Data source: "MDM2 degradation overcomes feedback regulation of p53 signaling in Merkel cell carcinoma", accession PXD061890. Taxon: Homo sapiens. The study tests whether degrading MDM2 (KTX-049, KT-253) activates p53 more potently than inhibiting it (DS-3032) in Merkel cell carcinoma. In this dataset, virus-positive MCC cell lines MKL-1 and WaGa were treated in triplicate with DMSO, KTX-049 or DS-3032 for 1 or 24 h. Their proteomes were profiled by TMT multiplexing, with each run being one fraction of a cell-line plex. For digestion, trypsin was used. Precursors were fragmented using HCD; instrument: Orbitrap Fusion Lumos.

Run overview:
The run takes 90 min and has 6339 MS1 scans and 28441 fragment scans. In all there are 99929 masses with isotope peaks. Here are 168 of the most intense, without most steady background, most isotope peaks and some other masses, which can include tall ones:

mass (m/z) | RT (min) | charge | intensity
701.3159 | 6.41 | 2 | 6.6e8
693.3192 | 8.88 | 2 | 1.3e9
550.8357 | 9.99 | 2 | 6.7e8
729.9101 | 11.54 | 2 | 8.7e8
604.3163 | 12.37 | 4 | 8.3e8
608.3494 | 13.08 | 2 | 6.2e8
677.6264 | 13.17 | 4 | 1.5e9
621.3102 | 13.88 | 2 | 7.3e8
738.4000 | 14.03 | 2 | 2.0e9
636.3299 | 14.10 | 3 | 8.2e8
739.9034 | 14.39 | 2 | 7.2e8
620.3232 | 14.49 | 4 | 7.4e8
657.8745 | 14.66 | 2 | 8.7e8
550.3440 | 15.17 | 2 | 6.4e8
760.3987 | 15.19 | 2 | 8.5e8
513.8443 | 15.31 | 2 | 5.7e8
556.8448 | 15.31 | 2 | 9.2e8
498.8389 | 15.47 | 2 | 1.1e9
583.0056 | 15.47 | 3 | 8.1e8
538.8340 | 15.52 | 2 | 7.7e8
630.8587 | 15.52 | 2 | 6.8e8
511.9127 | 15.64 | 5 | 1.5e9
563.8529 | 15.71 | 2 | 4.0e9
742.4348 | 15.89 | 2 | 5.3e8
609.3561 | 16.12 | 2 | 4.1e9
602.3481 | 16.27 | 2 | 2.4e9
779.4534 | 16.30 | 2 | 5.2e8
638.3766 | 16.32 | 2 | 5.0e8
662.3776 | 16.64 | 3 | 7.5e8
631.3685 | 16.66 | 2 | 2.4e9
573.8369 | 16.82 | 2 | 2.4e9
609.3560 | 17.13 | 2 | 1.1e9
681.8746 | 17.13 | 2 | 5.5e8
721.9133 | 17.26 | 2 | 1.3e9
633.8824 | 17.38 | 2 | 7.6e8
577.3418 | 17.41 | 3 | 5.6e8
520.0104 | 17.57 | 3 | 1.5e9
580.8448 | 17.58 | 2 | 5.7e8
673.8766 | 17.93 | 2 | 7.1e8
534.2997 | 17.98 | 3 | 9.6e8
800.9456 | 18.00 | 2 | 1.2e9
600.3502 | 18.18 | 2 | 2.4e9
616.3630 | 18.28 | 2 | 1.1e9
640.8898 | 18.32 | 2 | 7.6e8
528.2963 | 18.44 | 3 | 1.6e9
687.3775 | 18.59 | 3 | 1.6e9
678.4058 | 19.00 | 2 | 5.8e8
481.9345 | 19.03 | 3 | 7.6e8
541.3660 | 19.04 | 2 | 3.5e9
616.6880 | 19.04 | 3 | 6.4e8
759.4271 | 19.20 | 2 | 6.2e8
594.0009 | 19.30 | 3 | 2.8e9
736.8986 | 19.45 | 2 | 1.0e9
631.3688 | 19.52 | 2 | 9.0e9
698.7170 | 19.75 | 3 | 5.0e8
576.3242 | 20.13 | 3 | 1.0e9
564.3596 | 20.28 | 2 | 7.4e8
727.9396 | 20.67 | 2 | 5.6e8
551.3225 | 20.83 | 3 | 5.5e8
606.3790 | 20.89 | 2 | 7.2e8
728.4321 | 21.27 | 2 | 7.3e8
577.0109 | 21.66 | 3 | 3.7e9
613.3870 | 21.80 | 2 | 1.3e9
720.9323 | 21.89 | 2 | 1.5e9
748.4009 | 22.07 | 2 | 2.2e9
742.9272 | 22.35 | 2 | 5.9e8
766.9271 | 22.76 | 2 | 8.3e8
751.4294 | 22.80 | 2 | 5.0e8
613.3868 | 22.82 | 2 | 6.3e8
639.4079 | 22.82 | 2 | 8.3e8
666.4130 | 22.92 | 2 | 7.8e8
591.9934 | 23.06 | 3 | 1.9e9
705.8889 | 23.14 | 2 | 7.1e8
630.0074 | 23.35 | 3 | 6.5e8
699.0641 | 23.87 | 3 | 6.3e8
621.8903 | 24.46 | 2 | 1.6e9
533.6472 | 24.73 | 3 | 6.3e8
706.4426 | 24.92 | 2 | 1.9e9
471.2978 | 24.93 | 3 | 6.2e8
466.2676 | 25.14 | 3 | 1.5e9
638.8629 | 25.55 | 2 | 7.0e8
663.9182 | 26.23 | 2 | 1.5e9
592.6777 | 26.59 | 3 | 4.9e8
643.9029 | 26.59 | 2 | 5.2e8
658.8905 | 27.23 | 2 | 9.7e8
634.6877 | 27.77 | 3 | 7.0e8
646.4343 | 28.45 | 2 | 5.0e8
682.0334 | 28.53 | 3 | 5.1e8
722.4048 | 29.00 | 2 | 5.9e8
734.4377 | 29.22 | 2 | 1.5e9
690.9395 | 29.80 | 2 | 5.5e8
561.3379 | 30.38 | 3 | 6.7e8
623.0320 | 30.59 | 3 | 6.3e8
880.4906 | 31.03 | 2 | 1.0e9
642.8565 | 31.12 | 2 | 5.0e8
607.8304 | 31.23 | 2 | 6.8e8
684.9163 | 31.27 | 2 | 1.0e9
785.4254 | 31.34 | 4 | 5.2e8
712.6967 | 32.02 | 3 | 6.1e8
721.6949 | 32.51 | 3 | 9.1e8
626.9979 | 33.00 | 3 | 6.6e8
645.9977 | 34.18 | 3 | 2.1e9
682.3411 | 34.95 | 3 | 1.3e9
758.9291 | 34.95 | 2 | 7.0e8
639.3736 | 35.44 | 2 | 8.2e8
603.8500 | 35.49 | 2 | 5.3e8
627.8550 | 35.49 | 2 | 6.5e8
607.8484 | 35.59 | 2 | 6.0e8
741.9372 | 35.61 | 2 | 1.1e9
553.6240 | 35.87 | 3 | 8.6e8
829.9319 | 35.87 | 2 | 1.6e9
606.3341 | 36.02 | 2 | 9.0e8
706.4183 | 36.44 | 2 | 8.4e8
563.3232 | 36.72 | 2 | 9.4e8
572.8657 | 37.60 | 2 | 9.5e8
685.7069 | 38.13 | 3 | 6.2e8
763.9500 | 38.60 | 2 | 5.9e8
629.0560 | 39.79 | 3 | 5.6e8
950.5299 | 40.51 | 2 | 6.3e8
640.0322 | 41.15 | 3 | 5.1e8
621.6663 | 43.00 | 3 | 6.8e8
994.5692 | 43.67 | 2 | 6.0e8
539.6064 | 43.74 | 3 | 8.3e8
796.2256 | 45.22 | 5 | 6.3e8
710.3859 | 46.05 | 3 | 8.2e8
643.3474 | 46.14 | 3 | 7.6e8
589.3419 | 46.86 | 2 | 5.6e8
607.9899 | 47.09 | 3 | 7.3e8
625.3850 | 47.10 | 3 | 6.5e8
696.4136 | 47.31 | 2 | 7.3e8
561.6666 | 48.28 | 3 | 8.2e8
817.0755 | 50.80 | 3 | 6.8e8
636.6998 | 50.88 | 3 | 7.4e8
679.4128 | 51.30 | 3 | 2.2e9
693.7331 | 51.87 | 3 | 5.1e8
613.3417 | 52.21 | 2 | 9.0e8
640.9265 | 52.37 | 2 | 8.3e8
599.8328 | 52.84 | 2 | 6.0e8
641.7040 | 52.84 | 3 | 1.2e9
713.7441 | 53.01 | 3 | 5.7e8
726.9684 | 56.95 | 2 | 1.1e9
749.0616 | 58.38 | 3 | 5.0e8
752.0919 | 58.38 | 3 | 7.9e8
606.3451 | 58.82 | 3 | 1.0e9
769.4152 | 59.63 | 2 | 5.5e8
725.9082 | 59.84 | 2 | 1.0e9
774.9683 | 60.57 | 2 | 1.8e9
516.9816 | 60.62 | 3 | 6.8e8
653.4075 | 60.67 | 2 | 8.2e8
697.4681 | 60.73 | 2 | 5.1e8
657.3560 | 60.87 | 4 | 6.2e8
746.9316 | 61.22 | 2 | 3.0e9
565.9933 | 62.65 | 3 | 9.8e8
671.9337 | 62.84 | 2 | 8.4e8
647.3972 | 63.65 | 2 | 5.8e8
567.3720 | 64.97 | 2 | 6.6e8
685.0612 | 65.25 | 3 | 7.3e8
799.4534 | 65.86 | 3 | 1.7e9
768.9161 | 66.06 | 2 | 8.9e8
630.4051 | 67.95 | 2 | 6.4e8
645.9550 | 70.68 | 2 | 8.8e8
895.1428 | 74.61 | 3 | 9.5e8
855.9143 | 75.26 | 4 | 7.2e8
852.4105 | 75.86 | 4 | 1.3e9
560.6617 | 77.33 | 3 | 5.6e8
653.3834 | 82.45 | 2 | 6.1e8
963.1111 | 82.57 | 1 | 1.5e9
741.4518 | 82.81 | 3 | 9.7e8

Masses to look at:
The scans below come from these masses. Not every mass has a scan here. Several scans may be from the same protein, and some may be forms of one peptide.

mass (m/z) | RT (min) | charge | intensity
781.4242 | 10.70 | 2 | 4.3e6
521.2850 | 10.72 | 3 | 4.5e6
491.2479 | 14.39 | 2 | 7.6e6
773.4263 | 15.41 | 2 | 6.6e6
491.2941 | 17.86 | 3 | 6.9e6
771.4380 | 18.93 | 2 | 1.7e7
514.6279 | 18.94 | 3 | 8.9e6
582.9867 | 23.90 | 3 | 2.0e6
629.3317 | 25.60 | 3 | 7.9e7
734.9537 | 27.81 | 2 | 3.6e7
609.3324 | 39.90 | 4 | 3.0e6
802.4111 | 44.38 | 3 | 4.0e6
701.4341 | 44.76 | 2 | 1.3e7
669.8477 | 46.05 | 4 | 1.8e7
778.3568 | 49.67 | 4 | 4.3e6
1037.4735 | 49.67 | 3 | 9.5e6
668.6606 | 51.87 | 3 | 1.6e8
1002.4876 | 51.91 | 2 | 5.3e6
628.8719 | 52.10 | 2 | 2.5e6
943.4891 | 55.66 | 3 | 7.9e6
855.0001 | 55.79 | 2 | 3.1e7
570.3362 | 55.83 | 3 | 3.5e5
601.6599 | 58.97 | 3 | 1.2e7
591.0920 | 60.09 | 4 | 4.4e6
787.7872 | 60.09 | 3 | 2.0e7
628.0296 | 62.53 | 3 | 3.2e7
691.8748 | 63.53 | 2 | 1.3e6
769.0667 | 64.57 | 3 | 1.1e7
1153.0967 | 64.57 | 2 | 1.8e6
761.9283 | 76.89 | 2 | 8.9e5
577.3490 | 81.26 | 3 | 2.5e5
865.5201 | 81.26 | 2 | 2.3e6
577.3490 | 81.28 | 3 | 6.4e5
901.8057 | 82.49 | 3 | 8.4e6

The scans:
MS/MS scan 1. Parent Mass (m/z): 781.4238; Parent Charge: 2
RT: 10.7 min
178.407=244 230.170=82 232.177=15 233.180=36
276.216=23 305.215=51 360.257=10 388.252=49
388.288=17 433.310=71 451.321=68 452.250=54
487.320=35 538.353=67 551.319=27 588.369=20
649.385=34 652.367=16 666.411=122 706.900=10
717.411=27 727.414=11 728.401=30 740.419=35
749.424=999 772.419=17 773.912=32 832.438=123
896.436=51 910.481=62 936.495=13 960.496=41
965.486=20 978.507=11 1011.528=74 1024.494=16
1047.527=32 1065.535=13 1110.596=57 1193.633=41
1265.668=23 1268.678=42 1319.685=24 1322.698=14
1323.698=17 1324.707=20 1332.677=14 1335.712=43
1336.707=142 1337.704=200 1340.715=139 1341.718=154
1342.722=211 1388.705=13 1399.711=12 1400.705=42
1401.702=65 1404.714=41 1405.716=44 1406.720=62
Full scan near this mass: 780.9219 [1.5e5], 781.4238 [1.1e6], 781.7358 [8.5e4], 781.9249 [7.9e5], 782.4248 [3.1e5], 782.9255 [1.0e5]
Ranked matches:
#1 (tmtpro)-M(ox)VTEDQSK(tmtpro) (near certain, 99%)
Fragment annotation: [(305.215, "whole tag"), (433.310, "y1-H2O+"), (451.321, "y1+"), (452.250, "b1+"), (487.320, "b2-CH4SO+"), (538.353, "y2+"), (551.319, "b2+"), (588.369, "b3-CH4SO+"), (649.385, "y3-NH3+"), (652.367, "b3+"), (666.411, "y3+"), (717.411, "b4-CH4SO+"), (749.424, "precursor-CH4SO++"), (772.419, "precursor-H2O++"), (832.438, "b5-CH4SO+"), (896.436, "b5+"), (910.481, "y5+"), (960.496, "b6-CH4SO+"), (1011.528, "y6+"), (1024.494, "b6+"), (1047.527, "b7-CH4SO+"), (1110.596, "y7+")]

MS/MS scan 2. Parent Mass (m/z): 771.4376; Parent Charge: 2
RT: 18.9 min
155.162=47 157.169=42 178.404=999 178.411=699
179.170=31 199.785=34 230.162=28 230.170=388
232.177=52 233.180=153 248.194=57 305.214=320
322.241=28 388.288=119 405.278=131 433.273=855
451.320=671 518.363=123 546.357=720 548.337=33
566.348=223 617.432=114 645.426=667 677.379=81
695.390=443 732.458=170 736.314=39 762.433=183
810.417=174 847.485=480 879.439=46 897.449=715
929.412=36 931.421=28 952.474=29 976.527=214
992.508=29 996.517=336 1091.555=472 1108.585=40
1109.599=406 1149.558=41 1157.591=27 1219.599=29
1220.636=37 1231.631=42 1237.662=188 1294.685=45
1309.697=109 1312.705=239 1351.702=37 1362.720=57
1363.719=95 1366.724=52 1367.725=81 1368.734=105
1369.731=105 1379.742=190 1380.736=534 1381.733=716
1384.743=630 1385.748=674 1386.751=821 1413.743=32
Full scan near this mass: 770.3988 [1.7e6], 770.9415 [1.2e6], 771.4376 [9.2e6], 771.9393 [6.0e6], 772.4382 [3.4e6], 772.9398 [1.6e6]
Ranked matches:
#1 (tmtpro)-QLVSDEDK(tmtpro) (near certain, 99%)
Fragment annotation: [(305.214, "whole tag"), (405.278, "a1+"), (433.273, "b1+"), (451.320, "y1+"), (518.363, "a2+"), (546.357, "b2+"), (548.337, "y2-H2O+"), (566.348, "y2+"), (617.432, "a3+"), (645.426, "b3+"), (677.379, "y3-H2O+"), (695.390, "y3+"), (732.458, "b4+"), (762.433, "precursor-H2O++"), (810.417, "y4+"), (847.485, "b5+"), (879.439, "y5-H2O+"), (897.449, "y5+"), (976.527, "b6+"), (996.517, "y6+"), (1091.555, "b7+"), (1109.599, "y7+")]

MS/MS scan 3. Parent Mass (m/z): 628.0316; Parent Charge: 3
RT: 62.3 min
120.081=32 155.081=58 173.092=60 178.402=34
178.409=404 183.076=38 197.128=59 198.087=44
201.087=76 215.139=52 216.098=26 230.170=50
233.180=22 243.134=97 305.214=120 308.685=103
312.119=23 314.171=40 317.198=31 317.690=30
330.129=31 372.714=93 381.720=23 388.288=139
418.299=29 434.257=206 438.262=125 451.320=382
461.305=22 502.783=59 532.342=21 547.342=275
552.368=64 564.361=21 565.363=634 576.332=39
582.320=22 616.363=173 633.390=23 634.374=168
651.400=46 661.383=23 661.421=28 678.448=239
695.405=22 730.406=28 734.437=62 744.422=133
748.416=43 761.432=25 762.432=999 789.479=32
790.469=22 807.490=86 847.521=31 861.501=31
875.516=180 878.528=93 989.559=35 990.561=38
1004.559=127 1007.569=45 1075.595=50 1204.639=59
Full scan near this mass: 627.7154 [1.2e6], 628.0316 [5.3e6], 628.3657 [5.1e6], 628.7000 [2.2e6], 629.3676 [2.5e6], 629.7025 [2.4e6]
Ranked matches:
#1 (tmtpro)-ELSQIEAELNK(tmtpro) (near certain, 99%)
Fragment annotation: [(173.092, "int(EA-CO)"), (183.076, "int(EA-H2O)"), (198.087, "int(SQ-H2O)"), (201.087, "int(EA)"), (215.139, "int(IE-CO)"), (216.098, "int(SQ)"), (243.134, "int(IE)"), (305.214, "whole tag"), (312.119, "int(EAE-H2O)"), (314.171, "int(IEA)"), (330.129, "int(EAE)"), (434.257, "b1+"), (451.320, "y1+"), (547.342, "b2+"), (565.363, "y2+"), (616.363, "b3-H2O+"), (634.374, "b3+"), (661.421, "y3-NH3+"), (678.448, "y3+"), (734.437, "a4+"), (744.422, "b4-H2O+"), (762.432, "b4+"), (789.479, "y4-H2O+"), (790.469, "y4-NH3+"), (807.490, "y4+"), (847.521, "a5+"), (861.501, "y5-NH3+"), (875.516, "b5+"), (878.528, "y5+"), (989.559, "y6-H2O+"), (990.561, "y6-H2O+ isotope"), (1004.559, "b6+"), (1007.569, "y6+"), (1075.595, "b7+"), (1204.639, "b8+")]

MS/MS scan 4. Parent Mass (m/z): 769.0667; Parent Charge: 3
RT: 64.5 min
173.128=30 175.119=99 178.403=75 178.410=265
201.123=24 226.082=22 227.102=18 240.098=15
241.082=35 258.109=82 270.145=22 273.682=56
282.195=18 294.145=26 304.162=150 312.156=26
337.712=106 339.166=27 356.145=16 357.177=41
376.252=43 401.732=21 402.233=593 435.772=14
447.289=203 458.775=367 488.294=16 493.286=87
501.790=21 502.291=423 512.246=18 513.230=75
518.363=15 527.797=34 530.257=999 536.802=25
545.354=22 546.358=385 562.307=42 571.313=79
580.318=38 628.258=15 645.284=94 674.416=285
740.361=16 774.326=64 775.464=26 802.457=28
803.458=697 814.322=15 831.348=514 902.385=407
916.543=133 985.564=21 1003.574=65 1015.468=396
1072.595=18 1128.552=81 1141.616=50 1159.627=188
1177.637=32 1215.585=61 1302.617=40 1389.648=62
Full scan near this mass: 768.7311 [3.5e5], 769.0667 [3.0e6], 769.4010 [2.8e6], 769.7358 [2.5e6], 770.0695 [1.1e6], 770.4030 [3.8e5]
Ranked matches:
#1 (tmtpro)-AAVQELSSSILAGEDPEER (near certain, 99%)
Fragment annotation: [(173.128, "int(LS-CO)"), (175.119, "y1+"), (201.123, "int(LS)"), (227.102, "int(PE)"), (240.098, "int(QE-H2O)"), (258.109, "int(QE)"), (304.162, "y2+"), (339.166, "int(VQE-H2O)"), (356.145, "int(PEE)"), (357.177, "int(VQE)"), (376.252, "b1+"), (447.289, "b2+"), (512.246, "y4-H2O+"), (513.230, "y4-NH3+"), (518.363, "a3+"), (530.257, "y4+"), (546.358, "b3+"), (628.258, "y5-NH3+"), (645.284, "y5+"), (674.416, "b4+"), (774.326, "y6+"), (775.464, "a5+"), (803.458, "b5+"), (814.322, "y7-NH3+"), (831.348, "y7+"), (902.385, "y8+"), (916.543, "b6+"), (985.564, "b7-H2O+"), (1003.574, "b7+"), (1015.468, "y9+"), (1072.595, "b8-H2O+"), (1128.552, "y10+"), (1159.627, "b9-H2O+"), (1177.637, "b9+"), (1215.585, "y11+"), (1302.617, "y12+"), (1389.648, "y13+")]

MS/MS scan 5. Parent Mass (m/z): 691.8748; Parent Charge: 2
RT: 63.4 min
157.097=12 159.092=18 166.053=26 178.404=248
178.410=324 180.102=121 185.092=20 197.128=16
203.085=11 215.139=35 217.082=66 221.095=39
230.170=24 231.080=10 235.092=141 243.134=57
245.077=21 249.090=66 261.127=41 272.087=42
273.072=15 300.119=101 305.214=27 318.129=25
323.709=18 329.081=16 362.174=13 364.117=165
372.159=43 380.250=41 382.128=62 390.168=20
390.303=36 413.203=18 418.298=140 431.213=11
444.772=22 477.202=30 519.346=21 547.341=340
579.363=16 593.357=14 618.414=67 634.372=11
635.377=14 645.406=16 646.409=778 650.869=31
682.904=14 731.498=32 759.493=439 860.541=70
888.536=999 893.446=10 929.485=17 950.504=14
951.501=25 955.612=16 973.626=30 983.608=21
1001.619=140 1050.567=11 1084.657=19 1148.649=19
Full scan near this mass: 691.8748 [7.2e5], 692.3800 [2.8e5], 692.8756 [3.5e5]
Ranked matches:
#1 (tmtpro)-IEVIEIM(ox)TD (near certain, 99%)
Fragment annotation: [(215.139, "int(IE-CO)"), (217.082, "y2-H2O+"), (221.095, "int(M(ox)T-CO)"), (231.080, "int(M(ox)T-H2O)"), (235.092, "y2+"), (243.134, "int(IE)"), (249.090, "int(M(ox)T)"), (261.127, "int(IM(ox))"), (305.214, "whole tag"), (318.129, "y3-CH4SO+"), (362.174, "int(IM(ox)T)"), (364.117, "y3-H2O+"), (372.159, "int(EIM(ox)-H2O)"), (382.128, "y3+"), (390.168, "int(EIM(ox))"), (390.303, "a1+"), (418.298, "b1+"), (431.213, "y4-CH4SO+"), (477.202, "y4-H2O+"), (519.346, "a2+"), (547.341, "b2+"), (618.414, "a3+"), (646.409, "b3+"), (731.498, "a4+"), (759.493, "b4+"), (860.541, "a5+"), (888.536, "b5+"), (973.626, "a6+"), (983.608, "b6-H2O+"), (1001.619, "b6+"), (1084.657, "b7-CH4SO+"), (1148.649, "b7+")]

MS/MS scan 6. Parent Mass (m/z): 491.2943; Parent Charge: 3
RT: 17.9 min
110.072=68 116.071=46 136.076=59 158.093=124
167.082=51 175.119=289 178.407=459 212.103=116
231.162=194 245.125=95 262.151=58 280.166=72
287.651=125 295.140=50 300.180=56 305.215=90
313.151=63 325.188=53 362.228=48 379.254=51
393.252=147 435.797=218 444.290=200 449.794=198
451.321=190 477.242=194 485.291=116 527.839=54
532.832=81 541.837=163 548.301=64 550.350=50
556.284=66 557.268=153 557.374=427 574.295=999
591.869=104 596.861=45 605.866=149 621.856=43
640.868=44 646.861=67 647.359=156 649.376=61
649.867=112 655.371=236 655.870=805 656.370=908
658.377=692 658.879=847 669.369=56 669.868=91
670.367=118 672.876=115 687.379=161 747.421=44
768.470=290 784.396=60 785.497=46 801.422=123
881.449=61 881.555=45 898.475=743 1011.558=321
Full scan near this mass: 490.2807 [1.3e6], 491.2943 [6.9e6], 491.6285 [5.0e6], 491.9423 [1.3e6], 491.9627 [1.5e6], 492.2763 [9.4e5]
Ranked matches:
#1 (tmtpro)-RLPNLPSQSR (near certain, 99%)
Fragment annotation: [(158.093, "y1-NH3+"), (175.119, "y1+"), (212.103, "int(PN)"), (231.162, "b1++"), (245.125, "y2-NH3+"), (262.151, "y2+"), (287.651, "y5++"), (295.140, "int(PSQ-H2O)"), (305.215, "whole tag"), (313.151, "int(PSQ)"), (325.188, "int(LPN)"), (393.252, "b4++"), (449.794, "b5++"), (477.242, "y4+"), (485.291, "precursor-H2O+++"), (532.832, "b7-H2O++"), (541.837, "b7++"), (556.284, "y5-H2O+"), (557.268, "y5-NH3+"), (557.374, "b2-NH3+"), (574.295, "y5+"), (596.861, "b8-H2O++"), (605.866, "b8++"), (640.868, "b9-NH3++"), (649.376, "b9++"), (669.369, "y6-H2O+"), (687.379, "y6+"), (768.470, "b4-NH3+"), (784.396, "y7-NH3+"), (785.497, "b4+"), (801.422, "y7+"), (881.449, "y8-NH3+"), (881.555, "b5-NH3+"), (898.475, "y8+"), (1011.558, "y9+")]

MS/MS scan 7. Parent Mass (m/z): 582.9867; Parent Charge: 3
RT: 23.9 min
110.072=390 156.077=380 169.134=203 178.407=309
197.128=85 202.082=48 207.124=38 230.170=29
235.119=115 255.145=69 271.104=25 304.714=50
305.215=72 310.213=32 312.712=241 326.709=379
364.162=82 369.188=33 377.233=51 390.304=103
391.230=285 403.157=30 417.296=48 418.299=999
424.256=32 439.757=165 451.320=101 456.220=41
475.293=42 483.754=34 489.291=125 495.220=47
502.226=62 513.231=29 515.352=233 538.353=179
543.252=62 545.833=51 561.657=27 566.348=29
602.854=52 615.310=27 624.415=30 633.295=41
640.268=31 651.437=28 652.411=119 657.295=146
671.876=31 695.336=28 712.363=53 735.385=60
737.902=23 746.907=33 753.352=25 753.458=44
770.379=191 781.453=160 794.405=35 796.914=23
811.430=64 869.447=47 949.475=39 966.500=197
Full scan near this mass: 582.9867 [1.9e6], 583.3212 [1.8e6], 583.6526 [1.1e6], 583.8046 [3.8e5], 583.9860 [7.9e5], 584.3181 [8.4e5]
Ranked matches:
#1 (tmtpro)-IPHEPVINSSNVH (near certain, 99%)
Fragment annotation: [(110.072, "immonium H"), (156.077, "y1+"), (169.134, "int(PV-CO)"), (197.128, "int(PV)"), (202.082, "int(NS)"), (207.124, "int(PH-CO)"), (235.119, "int(PH)"), (255.145, "y2+"), (305.215, "whole tag"), (310.213, "int(PVI)"), (326.709, "b3++"), (364.162, "int(PHE)"), (369.188, "y3+"), (390.304, "a1+"), (391.230, "b4++"), (403.157, "int(NSSN)"), (418.299, "b1+"), (424.256, "int(PVIN)"), (439.757, "b5++"), (456.220, "y4+"), (483.754, "y9++"), (489.291, "b6++"), (515.352, "b2+"), (543.252, "y5+"), (545.833, "b7++"), (602.854, "b8++"), (624.415, "a3+"), (640.268, "y6-NH3+"), (652.411, "b3+"), (657.295, "y6+"), (737.902, "b11-H2O++"), (746.907, "b11++"), (753.352, "y7-NH3+"), (753.458, "a4+"), (770.379, "y7+"), (781.453, "b4+"), (869.447, "y8+"), (949.475, "y9-NH3+"), (966.500, "y9+")]

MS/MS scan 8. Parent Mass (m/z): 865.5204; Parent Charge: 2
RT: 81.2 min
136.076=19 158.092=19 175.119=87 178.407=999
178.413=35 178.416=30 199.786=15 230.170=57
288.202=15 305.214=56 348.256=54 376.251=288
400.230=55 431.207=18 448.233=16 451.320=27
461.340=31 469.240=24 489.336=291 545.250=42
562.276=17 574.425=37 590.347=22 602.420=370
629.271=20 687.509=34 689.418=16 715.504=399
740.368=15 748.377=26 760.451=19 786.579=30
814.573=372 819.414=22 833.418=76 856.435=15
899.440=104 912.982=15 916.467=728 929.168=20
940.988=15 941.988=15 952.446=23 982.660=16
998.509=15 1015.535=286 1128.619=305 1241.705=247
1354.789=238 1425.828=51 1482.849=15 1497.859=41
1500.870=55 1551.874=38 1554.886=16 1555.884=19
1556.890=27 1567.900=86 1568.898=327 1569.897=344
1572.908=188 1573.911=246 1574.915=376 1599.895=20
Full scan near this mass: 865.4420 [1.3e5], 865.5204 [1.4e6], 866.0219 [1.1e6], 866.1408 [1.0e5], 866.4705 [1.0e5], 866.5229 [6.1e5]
Ranked matches:
#1 (tmtpro)-ALLLVPASVNC(cam)LR (near certain, 99%)
Fragment annotation: [(158.092, "y1-NH3+"), (175.119, "y1+"), (288.202, "y2+"), (305.214, "whole tag"), (348.256, "a1+"), (376.251, "b1+"), (431.207, "y3-NH3+"), (448.233, "y3+"), (461.340, "a2+"), (469.240, "int(PASVN)"), (489.336, "b2+"), (545.250, "y4-NH3+"), (562.276, "y4+"), (574.425, "a3+"), (602.420, "b3+"), (629.271, "int(PASVNC(cam))"), (687.509, "a4+"), (715.504, "b4+"), (748.377, "y6+"), (786.579, "a5+"), (814.573, "b5+"), (819.414, "y7+"), (899.440, "y8-NH3+"), (916.467, "y8+"), (982.660, "b7+"), (998.509, "y9-NH3+"), (1015.535, "y9+"), (1128.619, "y10+"), (1241.705, "y11+"), (1354.789, "y12+")]

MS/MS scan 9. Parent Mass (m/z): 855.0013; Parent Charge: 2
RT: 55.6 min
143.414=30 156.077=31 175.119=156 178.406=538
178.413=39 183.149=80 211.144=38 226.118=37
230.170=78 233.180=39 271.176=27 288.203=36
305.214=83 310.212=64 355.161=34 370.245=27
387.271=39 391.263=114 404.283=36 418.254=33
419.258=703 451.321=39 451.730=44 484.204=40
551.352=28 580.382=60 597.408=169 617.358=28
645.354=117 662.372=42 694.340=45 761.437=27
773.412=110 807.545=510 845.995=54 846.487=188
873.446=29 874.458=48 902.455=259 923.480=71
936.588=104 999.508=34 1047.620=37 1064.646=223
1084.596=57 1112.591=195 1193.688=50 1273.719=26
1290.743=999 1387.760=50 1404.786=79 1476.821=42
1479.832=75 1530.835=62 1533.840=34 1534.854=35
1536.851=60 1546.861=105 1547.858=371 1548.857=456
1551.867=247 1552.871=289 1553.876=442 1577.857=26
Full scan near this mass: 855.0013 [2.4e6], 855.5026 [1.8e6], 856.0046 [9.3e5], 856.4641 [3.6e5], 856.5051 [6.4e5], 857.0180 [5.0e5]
Ranked matches:
#1 (tmtpro)-NPEQEPIPIVLR (near certain, 99%)
Fragment annotation: [(175.119, "y1+"), (183.149, "int(PI-CO)"), (211.144, "int(PI)"), (271.176, "y2-NH3+"), (288.203, "y2+"), (305.214, "whole tag"), (310.212, "int(PIV)"), (355.161, "int(PEQ)"), (370.245, "y3-NH3+"), (387.271, "y3+"), (391.263, "a1+"), (419.258, "b1+"), (484.204, "int(PEQE)"), (580.382, "y5-NH3+"), (597.408, "y5+"), (617.358, "a3+"), (645.354, "b3+"), (694.340, "int(PEQEPI)"), (773.412, "b4+"), (807.545, "y7+"), (845.995, "precursor-H2O++"), (846.487, "precursor-NH3++"), (874.458, "a5+"), (902.455, "b5+"), (936.588, "y8+"), (999.508, "b6+"), (1047.620, "y9-NH3+"), (1064.646, "y9+"), (1084.596, "a7+"), (1112.591, "b7+"), (1193.688, "y10+"), (1273.719, "y11-NH3+"), (1290.743, "y11+")]

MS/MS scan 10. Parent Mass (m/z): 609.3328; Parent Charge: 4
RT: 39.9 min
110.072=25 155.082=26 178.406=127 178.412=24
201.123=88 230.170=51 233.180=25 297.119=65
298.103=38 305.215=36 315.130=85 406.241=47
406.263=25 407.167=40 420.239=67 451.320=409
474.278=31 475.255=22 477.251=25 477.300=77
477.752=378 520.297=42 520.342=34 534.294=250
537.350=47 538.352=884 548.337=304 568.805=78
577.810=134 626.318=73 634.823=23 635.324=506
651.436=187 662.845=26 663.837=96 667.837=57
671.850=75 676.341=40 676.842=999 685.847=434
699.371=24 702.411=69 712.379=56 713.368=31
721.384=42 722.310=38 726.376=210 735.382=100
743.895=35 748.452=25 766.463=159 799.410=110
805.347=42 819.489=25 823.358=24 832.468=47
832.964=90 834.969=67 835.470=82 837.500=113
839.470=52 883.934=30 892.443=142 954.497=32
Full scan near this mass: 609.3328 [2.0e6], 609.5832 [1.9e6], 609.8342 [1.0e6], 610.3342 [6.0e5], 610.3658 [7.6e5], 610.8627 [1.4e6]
Ranked matches:
#1 (tmtpro)-TAAPGHDLSDTVQADLSK(tmtpro) (near certain, 99%)
Fragment annotation: [(110.072, "immonium H"), (155.082, "int(PG)"), (201.123, "int(LS)"), (305.215, "whole tag"), (315.130, "int(QAD)"), (406.263, "b1+"), (407.167, "int(PGHD)"), (420.239, "b6++"), (451.320, "y1+"), (474.278, "y6-H2O++"), (477.300, "b2+"), (477.752, "b7++"), (520.342, "a3+"), (534.294, "b8++"), (538.352, "y2+"), (548.337, "b3+"), (568.805, "b9-H2O++"), (577.810, "b9++"), (626.318, "b10-H2O++"), (635.324, "b10++"), (651.436, "y3+"), (676.842, "b11-H2O++"), (685.847, "b11++"), (702.411, "b5+"), (726.376, "b12-H2O++"), (735.382, "b12++"), (748.452, "y4-H2O+"), (766.463, "y4+"), (799.410, "b13++"), (819.489, "y5-H2O+"), (837.500, "y5+"), (839.470, "b6+"), (883.934, "b15-NH3++"), (892.443, "b15++"), (954.497, "b7+")]

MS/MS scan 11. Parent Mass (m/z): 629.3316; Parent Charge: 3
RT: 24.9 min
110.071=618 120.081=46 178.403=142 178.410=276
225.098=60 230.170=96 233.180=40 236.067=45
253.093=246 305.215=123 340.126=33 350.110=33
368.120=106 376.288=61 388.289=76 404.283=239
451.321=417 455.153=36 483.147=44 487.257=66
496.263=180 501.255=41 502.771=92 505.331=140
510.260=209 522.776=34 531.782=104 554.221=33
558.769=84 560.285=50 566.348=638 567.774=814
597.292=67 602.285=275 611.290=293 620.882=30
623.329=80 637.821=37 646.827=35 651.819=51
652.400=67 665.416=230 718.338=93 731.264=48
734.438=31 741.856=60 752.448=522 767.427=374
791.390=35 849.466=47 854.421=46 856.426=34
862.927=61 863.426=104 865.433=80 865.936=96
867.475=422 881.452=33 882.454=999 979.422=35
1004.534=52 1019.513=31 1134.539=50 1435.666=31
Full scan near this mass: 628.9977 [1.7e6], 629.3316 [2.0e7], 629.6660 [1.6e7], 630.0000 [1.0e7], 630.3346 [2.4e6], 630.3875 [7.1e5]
Ranked matches:
#1 (tmtpro)-VTFDDHDSVDK(tmtpro) (near certain, 99%)
Fragment annotation: [(110.071, "immonium H"), (120.081, "immonium F"), (225.098, "int(DH-CO)"), (253.093, "int(DH)"), (305.215, "whole tag"), (340.126, "int(HDS)"), (368.120, "int(DDH)"), (376.288, "a1+"), (404.283, "b1+"), (451.321, "y1+"), (455.153, "int(DHDS)"), (483.147, "int(DDHD)"), (501.255, "b6-H2O++"), (502.771, "y6++"), (505.331, "b2+"), (510.260, "b6++"), (558.769, "b7-H2O++"), (560.285, "y7++"), (566.348, "y2+"), (567.774, "b7++"), (602.285, "b8-H2O++"), (611.290, "b8++"), (623.329, "precursor-H2O+++"), (651.819, "b9-H2O++"), (652.400, "b3+"), (665.416, "y3+"), (718.338, "b10++"), (734.438, "y4-H2O+"), (741.856, "y10++"), (752.448, "y4+"), (767.427, "b4+"), (849.466, "y5-H2O+"), (867.475, "y5+"), (882.454, "b5+"), (1004.534, "y6+"), (1019.513, "b6+"), (1134.539, "b7+"), (1435.666, "b10+")]

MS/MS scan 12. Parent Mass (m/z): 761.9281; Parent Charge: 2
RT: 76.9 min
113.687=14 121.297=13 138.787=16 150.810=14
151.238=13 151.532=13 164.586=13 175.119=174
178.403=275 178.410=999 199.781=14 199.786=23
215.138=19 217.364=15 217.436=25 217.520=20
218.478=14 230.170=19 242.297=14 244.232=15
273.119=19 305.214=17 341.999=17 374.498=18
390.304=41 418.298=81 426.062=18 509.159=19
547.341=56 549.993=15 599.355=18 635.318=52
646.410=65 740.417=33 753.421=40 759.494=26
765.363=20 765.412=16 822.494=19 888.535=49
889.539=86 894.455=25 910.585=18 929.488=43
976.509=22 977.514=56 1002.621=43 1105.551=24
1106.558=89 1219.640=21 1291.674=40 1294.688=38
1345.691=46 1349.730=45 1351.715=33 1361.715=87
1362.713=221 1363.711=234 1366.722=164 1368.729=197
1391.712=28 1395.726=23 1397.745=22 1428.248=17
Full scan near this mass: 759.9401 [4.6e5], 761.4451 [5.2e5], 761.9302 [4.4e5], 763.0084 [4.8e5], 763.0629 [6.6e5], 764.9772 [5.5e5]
Compared with scan 5, this peptide measures about 140.11 Da heavier. Recurring here: that scan's b1+, b2+, b3+, b4+ and b5+.
Ranked matches:
#1 (tmtpro)-IEVIEIMTDR (near certain, 99%)
Fragment annotation: [(175.119, "y1+"), (273.119, "y2-NH3+"), (305.214, "whole tag"), (390.304, "a1+"), (418.298, "b1+"), (547.341, "b2+"), (635.318, "y5+"), (646.410, "b3+"), (753.421, "precursor-NH3++"), (759.494, "b4+"), (888.535, "b5+"), (976.509, "y8+"), (1105.551, "y9+")]

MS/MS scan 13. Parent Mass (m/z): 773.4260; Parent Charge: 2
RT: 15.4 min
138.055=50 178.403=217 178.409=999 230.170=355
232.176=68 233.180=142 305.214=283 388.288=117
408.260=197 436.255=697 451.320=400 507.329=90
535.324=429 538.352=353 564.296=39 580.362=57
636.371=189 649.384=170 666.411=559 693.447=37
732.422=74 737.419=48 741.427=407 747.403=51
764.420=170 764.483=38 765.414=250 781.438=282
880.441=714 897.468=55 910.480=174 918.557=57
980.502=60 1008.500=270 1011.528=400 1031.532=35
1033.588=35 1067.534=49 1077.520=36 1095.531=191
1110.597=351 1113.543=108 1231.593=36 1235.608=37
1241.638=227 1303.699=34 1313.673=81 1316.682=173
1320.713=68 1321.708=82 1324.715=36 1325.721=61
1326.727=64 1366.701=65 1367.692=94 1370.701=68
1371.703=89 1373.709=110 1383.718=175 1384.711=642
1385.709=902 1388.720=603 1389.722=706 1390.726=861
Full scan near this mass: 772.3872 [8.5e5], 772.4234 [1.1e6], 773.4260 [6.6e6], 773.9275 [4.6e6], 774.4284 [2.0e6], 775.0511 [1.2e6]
Against scan 1, this peptide measures about 16.00 Da lighter. Shared peaks include scan 1's y1+, y2+, y3+, y5+, y6+ and y7+. Shifted by that mass: scan 1's b1+ to 436.255, b2+ to 535.324, b3+ to 636.371, b5+ to 880.441, b6+ to 1008.500.
Ranked matches:
#1 (tmtpro)-MVTEDQSK(tmtpro) (near certain, 99%)
Fragment annotation: [(305.214, "whole tag"), (408.260, "a1+"), (436.255, "b1+"), (451.320, "y1+"), (507.329, "a2+"), (535.324, "b2+"), (538.352, "y2+"), (636.371, "b3+"), (649.384, "y3-NH3+"), (666.411, "y3+"), (737.419, "a4+"), (747.403, "b4-H2O+"), (764.420, "precursor-H2O++"), (765.414, "b4+"), (781.438, "y4+"), (880.441, "b5+"), (910.480, "y5+"), (980.502, "a6+"), (1008.500, "b6+"), (1011.528, "y6+"), (1067.534, "a7+"), (1077.520, "b7-H2O+"), (1095.531, "b7+"), (1110.597, "y7+")]

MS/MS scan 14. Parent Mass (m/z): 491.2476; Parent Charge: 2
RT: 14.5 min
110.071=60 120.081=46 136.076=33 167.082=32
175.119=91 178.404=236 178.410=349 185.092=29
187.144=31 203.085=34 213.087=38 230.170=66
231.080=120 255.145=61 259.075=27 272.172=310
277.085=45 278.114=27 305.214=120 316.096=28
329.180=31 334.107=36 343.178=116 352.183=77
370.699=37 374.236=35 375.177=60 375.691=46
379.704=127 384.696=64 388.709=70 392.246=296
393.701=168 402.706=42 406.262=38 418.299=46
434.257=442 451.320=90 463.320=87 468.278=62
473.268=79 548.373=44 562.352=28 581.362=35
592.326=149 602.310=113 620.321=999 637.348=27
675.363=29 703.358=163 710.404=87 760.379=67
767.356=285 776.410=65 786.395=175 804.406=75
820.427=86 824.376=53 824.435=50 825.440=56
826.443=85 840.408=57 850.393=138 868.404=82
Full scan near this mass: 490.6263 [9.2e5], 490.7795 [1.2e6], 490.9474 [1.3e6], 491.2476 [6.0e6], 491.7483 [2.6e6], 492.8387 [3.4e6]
Ranked matches: not identified

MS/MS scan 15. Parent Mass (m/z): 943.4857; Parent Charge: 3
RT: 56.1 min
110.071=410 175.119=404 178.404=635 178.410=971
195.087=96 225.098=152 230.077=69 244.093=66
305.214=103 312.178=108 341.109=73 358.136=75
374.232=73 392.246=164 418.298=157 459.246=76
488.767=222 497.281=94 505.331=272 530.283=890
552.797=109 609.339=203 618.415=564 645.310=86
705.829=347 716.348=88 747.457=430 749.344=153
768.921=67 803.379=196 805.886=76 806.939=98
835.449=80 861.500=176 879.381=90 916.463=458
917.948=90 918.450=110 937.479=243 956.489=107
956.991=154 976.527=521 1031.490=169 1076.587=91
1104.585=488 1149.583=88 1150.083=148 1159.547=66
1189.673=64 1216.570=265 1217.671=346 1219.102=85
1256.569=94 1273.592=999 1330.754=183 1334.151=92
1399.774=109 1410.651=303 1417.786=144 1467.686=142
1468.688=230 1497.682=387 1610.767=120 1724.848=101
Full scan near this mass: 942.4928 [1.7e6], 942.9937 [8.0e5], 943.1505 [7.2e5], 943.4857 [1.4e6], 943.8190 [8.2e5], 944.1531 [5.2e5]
Ranked matches:
#1 (tmtpro)-SLLENDQLLSHGGQDLSADAFHR picked at isotope +1 (near certain, 99%)
Fragment annotation: [(110.071, "immonium H"), (175.119, "y1+"), (195.087, "int(HG)"), (225.098, "int(SH)"), (230.077, "int(ND)"), (244.093, "int(EN)"), (305.214, "whole tag"), (312.178, "y2+"), (358.136, "int(NDQ)"), (392.246, "b1+"), (459.246, "y3+"), (505.331, "b2+"), (530.283, "y4+"), (618.415, "b3+"), (645.310, "y5+"), (705.829, "y13++"), (716.348, "y6+"), (747.457, "b4+"), (749.344, "y14++"), (768.921, "b11-H2O++"), (803.379, "y7+"), (805.886, "y15++"), (861.500, "b5+"), (916.463, "y8+"), (917.948, "y17-NH3++"), (918.450, "y17-NH3++ isotope"), (937.479, "precursor-NH3+++"), (956.489, "b15++"), (956.991, "b15++ isotope"), (976.527, "b6+"), (1031.490, "y9+"), (1076.587, "a7+"), (1104.585, "b7+"), (1149.583, "b19++"), (1150.083, "b19++ isotope"), (1159.547, "y10+"), (1189.673, "a8+"), (1216.570, "y11+"), (1217.671, "b8+"), (1256.569, "y12-NH3+"), (1273.592, "y12+"), (1330.754, "b9+"), (1399.774, "b10-H2O+"), (1410.651, "y13+"), (1417.786, "b10+"), (1497.682, "y14+"), (1610.767, "y15+")]

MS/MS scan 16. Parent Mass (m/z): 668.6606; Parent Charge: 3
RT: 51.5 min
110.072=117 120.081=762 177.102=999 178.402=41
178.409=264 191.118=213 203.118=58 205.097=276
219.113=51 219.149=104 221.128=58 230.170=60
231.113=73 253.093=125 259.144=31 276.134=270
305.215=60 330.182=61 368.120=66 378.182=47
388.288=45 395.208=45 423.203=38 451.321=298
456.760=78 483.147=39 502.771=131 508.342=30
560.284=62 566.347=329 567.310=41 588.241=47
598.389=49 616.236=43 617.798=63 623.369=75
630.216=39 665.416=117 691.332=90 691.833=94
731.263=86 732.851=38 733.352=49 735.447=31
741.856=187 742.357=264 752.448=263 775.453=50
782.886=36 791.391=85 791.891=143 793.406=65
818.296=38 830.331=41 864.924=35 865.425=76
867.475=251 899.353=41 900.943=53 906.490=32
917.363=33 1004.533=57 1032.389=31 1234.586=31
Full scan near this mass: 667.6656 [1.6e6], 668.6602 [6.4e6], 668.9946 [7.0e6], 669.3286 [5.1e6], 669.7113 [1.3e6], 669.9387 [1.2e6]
Compared with scan 11, this peptide measures about 117.99 Da heavier. Recurring here: that scan's y2+, y3+, y4+, y5+, y6+, y6++, y7++ and y10++.
Ranked matches:
#1 GFAFVTFDDHDSVDK(tmtpro) (near certain, 99%)
Fragment annotation: [(110.072, "immonium H"), (120.081, "immonium F"), (177.102, "a2+"), (191.118, "int(FA-CO)"), (205.097, "b2+"), (219.113, "int(FA)"), (253.093, "int(DH)"), (276.134, "b3+"), (305.215, "whole tag"), (368.120, "int(DDH)"), (395.208, "a4+"), (423.203, "b4+"), (451.321, "y1+"), (483.147, "int(DDHD)"), (502.771, "y6++"), (560.284, "y7++"), (566.347, "y2+"), (617.798, "y8++"), (665.416, "y3+"), (691.332, "y9++"), (691.833, "y9++ isotope"), (732.851, "y10-H2O++"), (733.352, "y10-H2O++ isotope"), (741.856, "y10++"), (742.357, "y10++ isotope"), (752.448, "y4+"), (791.391, "y11++"), (791.891, "y11++ isotope"), (864.924, "y12++"), (867.475, "y5+"), (1004.533, "y6+"), (1234.586, "y8+")]

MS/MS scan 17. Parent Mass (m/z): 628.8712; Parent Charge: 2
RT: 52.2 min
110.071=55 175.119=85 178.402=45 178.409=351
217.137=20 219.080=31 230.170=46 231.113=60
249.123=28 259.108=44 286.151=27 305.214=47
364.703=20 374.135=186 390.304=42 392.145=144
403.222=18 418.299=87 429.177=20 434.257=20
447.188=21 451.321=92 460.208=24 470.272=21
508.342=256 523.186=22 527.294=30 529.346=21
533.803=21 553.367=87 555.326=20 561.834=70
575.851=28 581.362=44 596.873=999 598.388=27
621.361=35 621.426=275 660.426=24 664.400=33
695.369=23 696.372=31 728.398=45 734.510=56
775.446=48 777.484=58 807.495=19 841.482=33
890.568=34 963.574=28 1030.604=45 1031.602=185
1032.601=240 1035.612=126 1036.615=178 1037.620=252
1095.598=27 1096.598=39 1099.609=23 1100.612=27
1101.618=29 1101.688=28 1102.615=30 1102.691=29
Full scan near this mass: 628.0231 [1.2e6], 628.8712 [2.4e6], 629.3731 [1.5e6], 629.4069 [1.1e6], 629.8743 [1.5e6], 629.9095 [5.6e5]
Ranked matches:
#1 (tmtpro)-IYM(ox)LLQR (very likely, 90%)
Fragment annotation: [(175.119, "y1+"), (286.151, "y2-NH3+"), (305.214, "whole tag"), (390.304, "a1+"), (418.299, "b1+"), (529.346, "y4+"), (553.367, "a2+"), (581.362, "b2+"), (596.873, "precursor-CH4SO++"), (664.400, "b3-CH4SO+"), (728.398, "b3+"), (775.446, "y6-CH4SO+"), (777.484, "b4-CH4SO+"), (841.482, "b4+"), (890.568, "b5-CH4SO+")]

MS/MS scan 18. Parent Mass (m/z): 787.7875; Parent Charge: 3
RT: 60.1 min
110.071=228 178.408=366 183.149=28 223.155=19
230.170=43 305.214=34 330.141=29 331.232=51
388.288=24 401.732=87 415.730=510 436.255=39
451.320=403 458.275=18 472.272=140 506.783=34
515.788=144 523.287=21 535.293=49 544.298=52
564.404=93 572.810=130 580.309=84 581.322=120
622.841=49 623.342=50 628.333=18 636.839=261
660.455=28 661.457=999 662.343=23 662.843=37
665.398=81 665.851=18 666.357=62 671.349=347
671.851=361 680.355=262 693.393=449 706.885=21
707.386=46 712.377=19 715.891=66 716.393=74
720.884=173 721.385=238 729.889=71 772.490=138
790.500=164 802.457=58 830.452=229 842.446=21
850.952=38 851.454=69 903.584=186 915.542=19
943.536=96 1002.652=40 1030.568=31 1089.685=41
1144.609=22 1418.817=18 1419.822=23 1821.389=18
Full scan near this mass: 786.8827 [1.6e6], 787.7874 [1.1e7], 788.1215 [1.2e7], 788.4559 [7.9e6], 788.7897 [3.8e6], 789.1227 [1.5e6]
Ranked matches:
#1 (tmtpro)-MSGLHISGGQSVLEPIK(tmtpro) (near certain, 99%)
Fragment annotation: [(110.071, "immonium H"), (305.214, "whole tag"), (330.141, "int(SGGQ)"), (331.232, "y3++"), (415.730, "b5++"), (436.255, "b1+"), (451.320, "y1+"), (472.272, "b6++"), (506.783, "b7-H2O++"), (515.788, "b7++"), (523.287, "b2+"), (535.293, "b8-H2O++"), (544.298, "b8++"), (564.404, "y2+"), (572.810, "b9++"), (580.309, "b3+"), (636.839, "b10++"), (661.457, "y3+"), (665.398, "a4+"), (671.349, "b11-H2O++"), (671.851, "b11-H2O++ isotope"), (680.355, "b11++"), (693.393, "b4+"), (720.884, "b12-H2O++"), (721.385, "b12-H2O++ isotope"), (729.889, "b12++"), (772.490, "y4-H2O+"), (790.500, "y4+"), (802.457, "a5+"), (830.452, "b5+"), (842.446, "b14-NH3++"), (850.952, "b14++"), (851.454, "b14++ isotope"), (903.584, "y5+"), (915.542, "a6+"), (943.536, "b6+"), (1002.652, "y6+"), (1030.568, "b7+"), (1089.685, "y7+"), (1144.609, "b9+"), (1418.817, "y11+"), (1419.822, "y11+ isotope")]

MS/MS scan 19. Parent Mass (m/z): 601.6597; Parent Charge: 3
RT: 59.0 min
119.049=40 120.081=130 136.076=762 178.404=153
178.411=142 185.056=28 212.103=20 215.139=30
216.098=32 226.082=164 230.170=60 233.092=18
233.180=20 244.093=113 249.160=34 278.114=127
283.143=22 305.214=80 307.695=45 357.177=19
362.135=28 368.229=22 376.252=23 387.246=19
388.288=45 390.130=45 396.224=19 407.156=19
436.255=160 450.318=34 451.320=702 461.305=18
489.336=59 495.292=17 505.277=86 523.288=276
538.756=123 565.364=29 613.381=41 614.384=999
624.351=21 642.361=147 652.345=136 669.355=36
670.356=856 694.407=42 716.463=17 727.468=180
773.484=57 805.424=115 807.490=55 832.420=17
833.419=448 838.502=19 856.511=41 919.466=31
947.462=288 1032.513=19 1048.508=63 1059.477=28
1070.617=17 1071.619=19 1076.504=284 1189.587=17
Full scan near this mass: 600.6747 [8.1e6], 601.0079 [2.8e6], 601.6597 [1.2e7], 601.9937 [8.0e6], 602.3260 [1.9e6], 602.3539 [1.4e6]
Ranked matches:
#1 (tmtpro)-MSFYNELYK(tmtpro) (near certain, 99%)
Fragment annotation: [(120.081, "immonium F"), (136.076, "immonium Y"), (216.098, "int(NE-CO)"), (226.082, "int(NE-H2O)"), (244.093, "int(NE)"), (278.114, "int(YN)"), (305.214, "whole tag"), (307.695, "y2++"), (357.177, "int(NEL)"), (407.156, "int(YNE)"), (436.255, "b1+"), (451.320, "y1+"), (495.292, "a2+"), (505.277, "b2-H2O+"), (523.288, "b2+"), (614.384, "y2+"), (642.361, "a3+"), (652.345, "b3-H2O+"), (670.356, "b3+"), (727.468, "y3+"), (805.424, "a4+"), (833.419, "b4+"), (838.502, "y4-H2O+"), (856.511, "y4+"), (919.466, "a5+"), (947.462, "b5+"), (1048.508, "a6+"), (1059.477, "b6-NH3+"), (1076.504, "b6+"), (1189.587, "b7+")]

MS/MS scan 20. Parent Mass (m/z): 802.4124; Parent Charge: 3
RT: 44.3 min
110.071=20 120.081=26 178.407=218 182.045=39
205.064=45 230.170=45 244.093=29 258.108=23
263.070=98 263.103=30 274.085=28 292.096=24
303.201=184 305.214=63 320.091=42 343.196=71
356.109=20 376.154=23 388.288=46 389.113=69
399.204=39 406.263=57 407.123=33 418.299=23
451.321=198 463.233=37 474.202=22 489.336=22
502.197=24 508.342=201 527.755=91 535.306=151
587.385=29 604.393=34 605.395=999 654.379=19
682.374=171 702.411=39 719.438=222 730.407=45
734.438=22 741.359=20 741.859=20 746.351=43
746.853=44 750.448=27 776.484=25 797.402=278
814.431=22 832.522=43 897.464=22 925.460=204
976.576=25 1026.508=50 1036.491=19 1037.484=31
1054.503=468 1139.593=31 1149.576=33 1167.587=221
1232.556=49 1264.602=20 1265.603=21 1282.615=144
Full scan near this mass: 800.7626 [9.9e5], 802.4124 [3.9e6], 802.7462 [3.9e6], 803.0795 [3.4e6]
Ranked matches:
#1 (tmtpro)-TEFDQEIDM(ox)GSLNPGK(tmtpro) (near certain, 99%)
Fragment annotation: [(120.081, "immonium F"), (205.064, "int(M(ox)G)"), (244.093, "int(DQ)"), (258.108, "int(QE)"), (263.070, "int(DM(ox))"), (263.103, "int(FD)"), (274.085, "int(M(ox)GS-H2O)"), (292.096, "int(M(ox)GS)"), (303.201, "y3++"), (305.214, "whole tag"), (320.091, "int(DM(ox)G)"), (376.154, "int(IDM(ox))"), (406.263, "b1+"), (407.123, "int(DM(ox)GS)"), (451.321, "y1+"), (508.342, "y2+"), (535.306, "b2+"), (587.385, "y3-H2O+"), (605.395, "y3+"), (654.379, "a3+"), (682.374, "b3+"), (702.411, "y4-NH3+"), (719.438, "y4+"), (797.402, "b4+"), (832.522, "y5+"), (897.464, "a5+"), (925.460, "b5+"), (976.576, "y7+"), (1026.508, "a6+"), (1036.491, "b6-H2O+"), (1037.484, "b6-NH3+"), (1054.503, "b6+"), (1139.593, "a7+"), (1149.576, "b7-H2O+"), (1167.587, "b7+"), (1264.602, "b8-H2O+"), (1265.603, "b8-H2O+ isotope"), (1282.615, "b8+")]

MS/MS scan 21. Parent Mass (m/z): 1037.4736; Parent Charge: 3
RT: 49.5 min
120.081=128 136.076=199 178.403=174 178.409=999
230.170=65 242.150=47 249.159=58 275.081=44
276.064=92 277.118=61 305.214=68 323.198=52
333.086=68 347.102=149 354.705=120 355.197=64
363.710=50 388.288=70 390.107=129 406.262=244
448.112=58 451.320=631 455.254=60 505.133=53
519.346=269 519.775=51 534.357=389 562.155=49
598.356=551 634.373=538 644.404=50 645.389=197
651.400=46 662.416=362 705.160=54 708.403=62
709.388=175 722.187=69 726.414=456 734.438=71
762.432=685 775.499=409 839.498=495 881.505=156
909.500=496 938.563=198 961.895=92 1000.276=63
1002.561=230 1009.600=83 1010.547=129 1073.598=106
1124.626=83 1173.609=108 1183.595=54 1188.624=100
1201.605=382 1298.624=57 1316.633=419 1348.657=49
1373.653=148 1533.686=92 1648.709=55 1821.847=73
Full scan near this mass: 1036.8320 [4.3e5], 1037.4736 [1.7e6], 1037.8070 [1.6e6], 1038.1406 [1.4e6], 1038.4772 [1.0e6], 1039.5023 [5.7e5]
Ranked matches:
#1 (tmtpro)-TIDQFEYDGC(cam)DNC(cam)DAYLQM(ox)K(tmtpro) (near certain, 99%)
Fragment annotation: [(120.081, "immonium F"), (136.076, "immonium Y"), (242.150, "int(LQ)"), (275.081, "int(NC(cam))"), (276.064, "int(C(cam)D)"), (277.118, "int(FE)"), (305.214, "whole tag"), (333.086, "int(DGC(cam))"), (347.102, "int(C(cam)DA)"), (355.197, "y3-NH3++"), (363.710, "y3++"), (390.107, "int(C(cam)DN)"), (406.262, "b1+"), (448.112, "int(DGC(cam)D)"), (451.320, "y1+"), (505.133, "int(DNC(cam)D)"), (519.346, "b2+"), (534.357, "y2-CH4SO+"), (598.356, "y2+"), (634.373, "b3+"), (662.416, "y3-CH4SO+"), (708.403, "y3-H2O+"), (709.388, "y3-NH3+"), (726.414, "y3+"), (734.438, "a4+"), (762.432, "b4+"), (775.499, "y4-CH4SO+"), (839.498, "y4+"), (881.505, "a5+"), (909.500, "b5+"), (938.563, "y5-CH4SO+"), (1002.561, "y5+"), (1009.600, "y6-CH4SO+"), (1073.598, "y6+"), (1124.626, "y7-CH4SO+"), (1173.609, "a7+"), (1183.595, "b7-H2O+"), (1188.624, "y7+"), (1201.605, "b7+"), (1298.624, "b8-H2O+"), (1316.633, "b8+"), (1348.657, "y8+"), (1373.653, "b9+"), (1533.686, "b10+"), (1648.709, "b11+")]

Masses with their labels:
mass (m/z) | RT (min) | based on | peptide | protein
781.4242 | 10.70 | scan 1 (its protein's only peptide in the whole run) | (tmtpro)-M(ox)VTEDQSK(tmtpro) | MRPL39 (rests on one peptide)
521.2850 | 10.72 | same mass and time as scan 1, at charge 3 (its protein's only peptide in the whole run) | (tmtpro)-M(ox)VTEDQSK(tmtpro) | MRPL39 (rests on one peptide)
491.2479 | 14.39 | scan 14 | unassigned | -
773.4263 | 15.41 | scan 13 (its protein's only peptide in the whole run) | (tmtpro)-MVTEDQSK(tmtpro) | MRPL39 (rests on one peptide)
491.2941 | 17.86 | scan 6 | (tmtpro)-RLPNLPSQSR | ZNF638
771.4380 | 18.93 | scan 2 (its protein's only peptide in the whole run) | (tmtpro)-QLVSDEDK(tmtpro) | MRPL3 (rests on one peptide)
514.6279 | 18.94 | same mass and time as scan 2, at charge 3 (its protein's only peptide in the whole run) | (tmtpro)-QLVSDEDK(tmtpro) | MRPL3 (rests on one peptide)
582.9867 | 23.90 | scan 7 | (tmtpro)-IPHEPVINSSNVH | ZNF638
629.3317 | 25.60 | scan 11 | (tmtpro)-VTFDDHDSVDK(tmtpro) | HNRNPA1 (or a close relative)
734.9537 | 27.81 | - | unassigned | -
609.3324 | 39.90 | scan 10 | (tmtpro)-TAAPGHDLSDTVQADLSK(tmtpro) | LRCH1
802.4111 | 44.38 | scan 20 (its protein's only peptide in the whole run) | (tmtpro)-TEFDQEIDM(ox)GSLNPGK(tmtpro) | HK2 (rests on one peptide)
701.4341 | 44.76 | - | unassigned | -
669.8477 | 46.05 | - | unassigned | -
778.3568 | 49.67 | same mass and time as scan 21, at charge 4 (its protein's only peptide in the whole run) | (tmtpro)-TIDQFEYDGC(cam)DNC(cam)DAYLQM(ox)K(tmtpro) | SUPT4H1 (rests on one peptide)
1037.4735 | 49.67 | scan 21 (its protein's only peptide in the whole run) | (tmtpro)-TIDQFEYDGC(cam)DNC(cam)DAYLQM(ox)K(tmtpro) | SUPT4H1 (rests on one peptide)
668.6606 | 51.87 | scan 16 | GFAFVTFDDHDSVDK(tmtpro) | HNRNPA1 (or a close relative)
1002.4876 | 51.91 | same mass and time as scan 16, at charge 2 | GFAFVTFDDHDSVDK(tmtpro) | HNRNPA1 (or a close relative)
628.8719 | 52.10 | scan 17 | (tmtpro)-IYM(ox)LLQR | NUP188
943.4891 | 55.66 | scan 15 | (tmtpro)-SLLENDQLLSHGGQDLSADAFHR picked at isotope +1 | TFIP11
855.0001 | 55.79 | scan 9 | (tmtpro)-NPEQEPIPIVLR | ARHGAP1
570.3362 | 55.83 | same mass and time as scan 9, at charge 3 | (tmtpro)-NPEQEPIPIVLR | ARHGAP1
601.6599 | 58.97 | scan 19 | (tmtpro)-MSFYNELYK(tmtpro) | NUP188
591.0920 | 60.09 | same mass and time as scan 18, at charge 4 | (tmtpro)-MSGLHISGGQSVLEPIK(tmtpro) | ZNF638
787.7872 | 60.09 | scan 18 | (tmtpro)-MSGLHISGGQSVLEPIK(tmtpro) | ZNF638
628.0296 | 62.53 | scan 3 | (tmtpro)-ELSQIEAELNK(tmtpro) | NUP188
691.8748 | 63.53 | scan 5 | (tmtpro)-IEVIEIM(ox)TD | HNRNPA1 (or a close relative)
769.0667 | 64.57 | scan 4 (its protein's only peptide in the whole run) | (tmtpro)-AAVQELSSSILAGEDPEER | PSEN1 (rests on one peptide)
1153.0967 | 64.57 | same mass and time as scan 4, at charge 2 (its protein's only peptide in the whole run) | (tmtpro)-AAVQELSSSILAGEDPEER | PSEN1 (rests on one peptide)
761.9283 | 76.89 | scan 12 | (tmtpro)-IEVIEIMTDR | HNRNPA1 (or a close relative)
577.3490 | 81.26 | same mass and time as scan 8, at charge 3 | (tmtpro)-ALLLVPASVNC(cam)LR | NUP188
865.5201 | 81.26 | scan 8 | (tmtpro)-ALLLVPASVNC(cam)LR | NUP188
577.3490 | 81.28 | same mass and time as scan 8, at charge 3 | (tmtpro)-ALLLVPASVNC(cam)LR | NUP188
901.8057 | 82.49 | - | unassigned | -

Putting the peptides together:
- Scans 3, 8, 17 and 19: 4 peptides of Nucleoporin NUP188 (NUP188, Q5SRE5). These scans cover residues 28-38, 471-479, 593-599 and 1142-1154 of its 1749 residues.
- Scans 5, 11, 12 and 16: 4 peptides of Heterogeneous nuclear ribonucleoprotein A1 (HNRNPA1, P09651). These scans cover residues 131-140 and 147-161 of its 372 residues. Each could also come from a close relative.
- Scans 6, 7 and 18: 3 peptides of Zinc finger protein 638 (ZNF638, Q14966). These scans cover residues 185-194, 293-309 and 351-363 of its 1978 residues.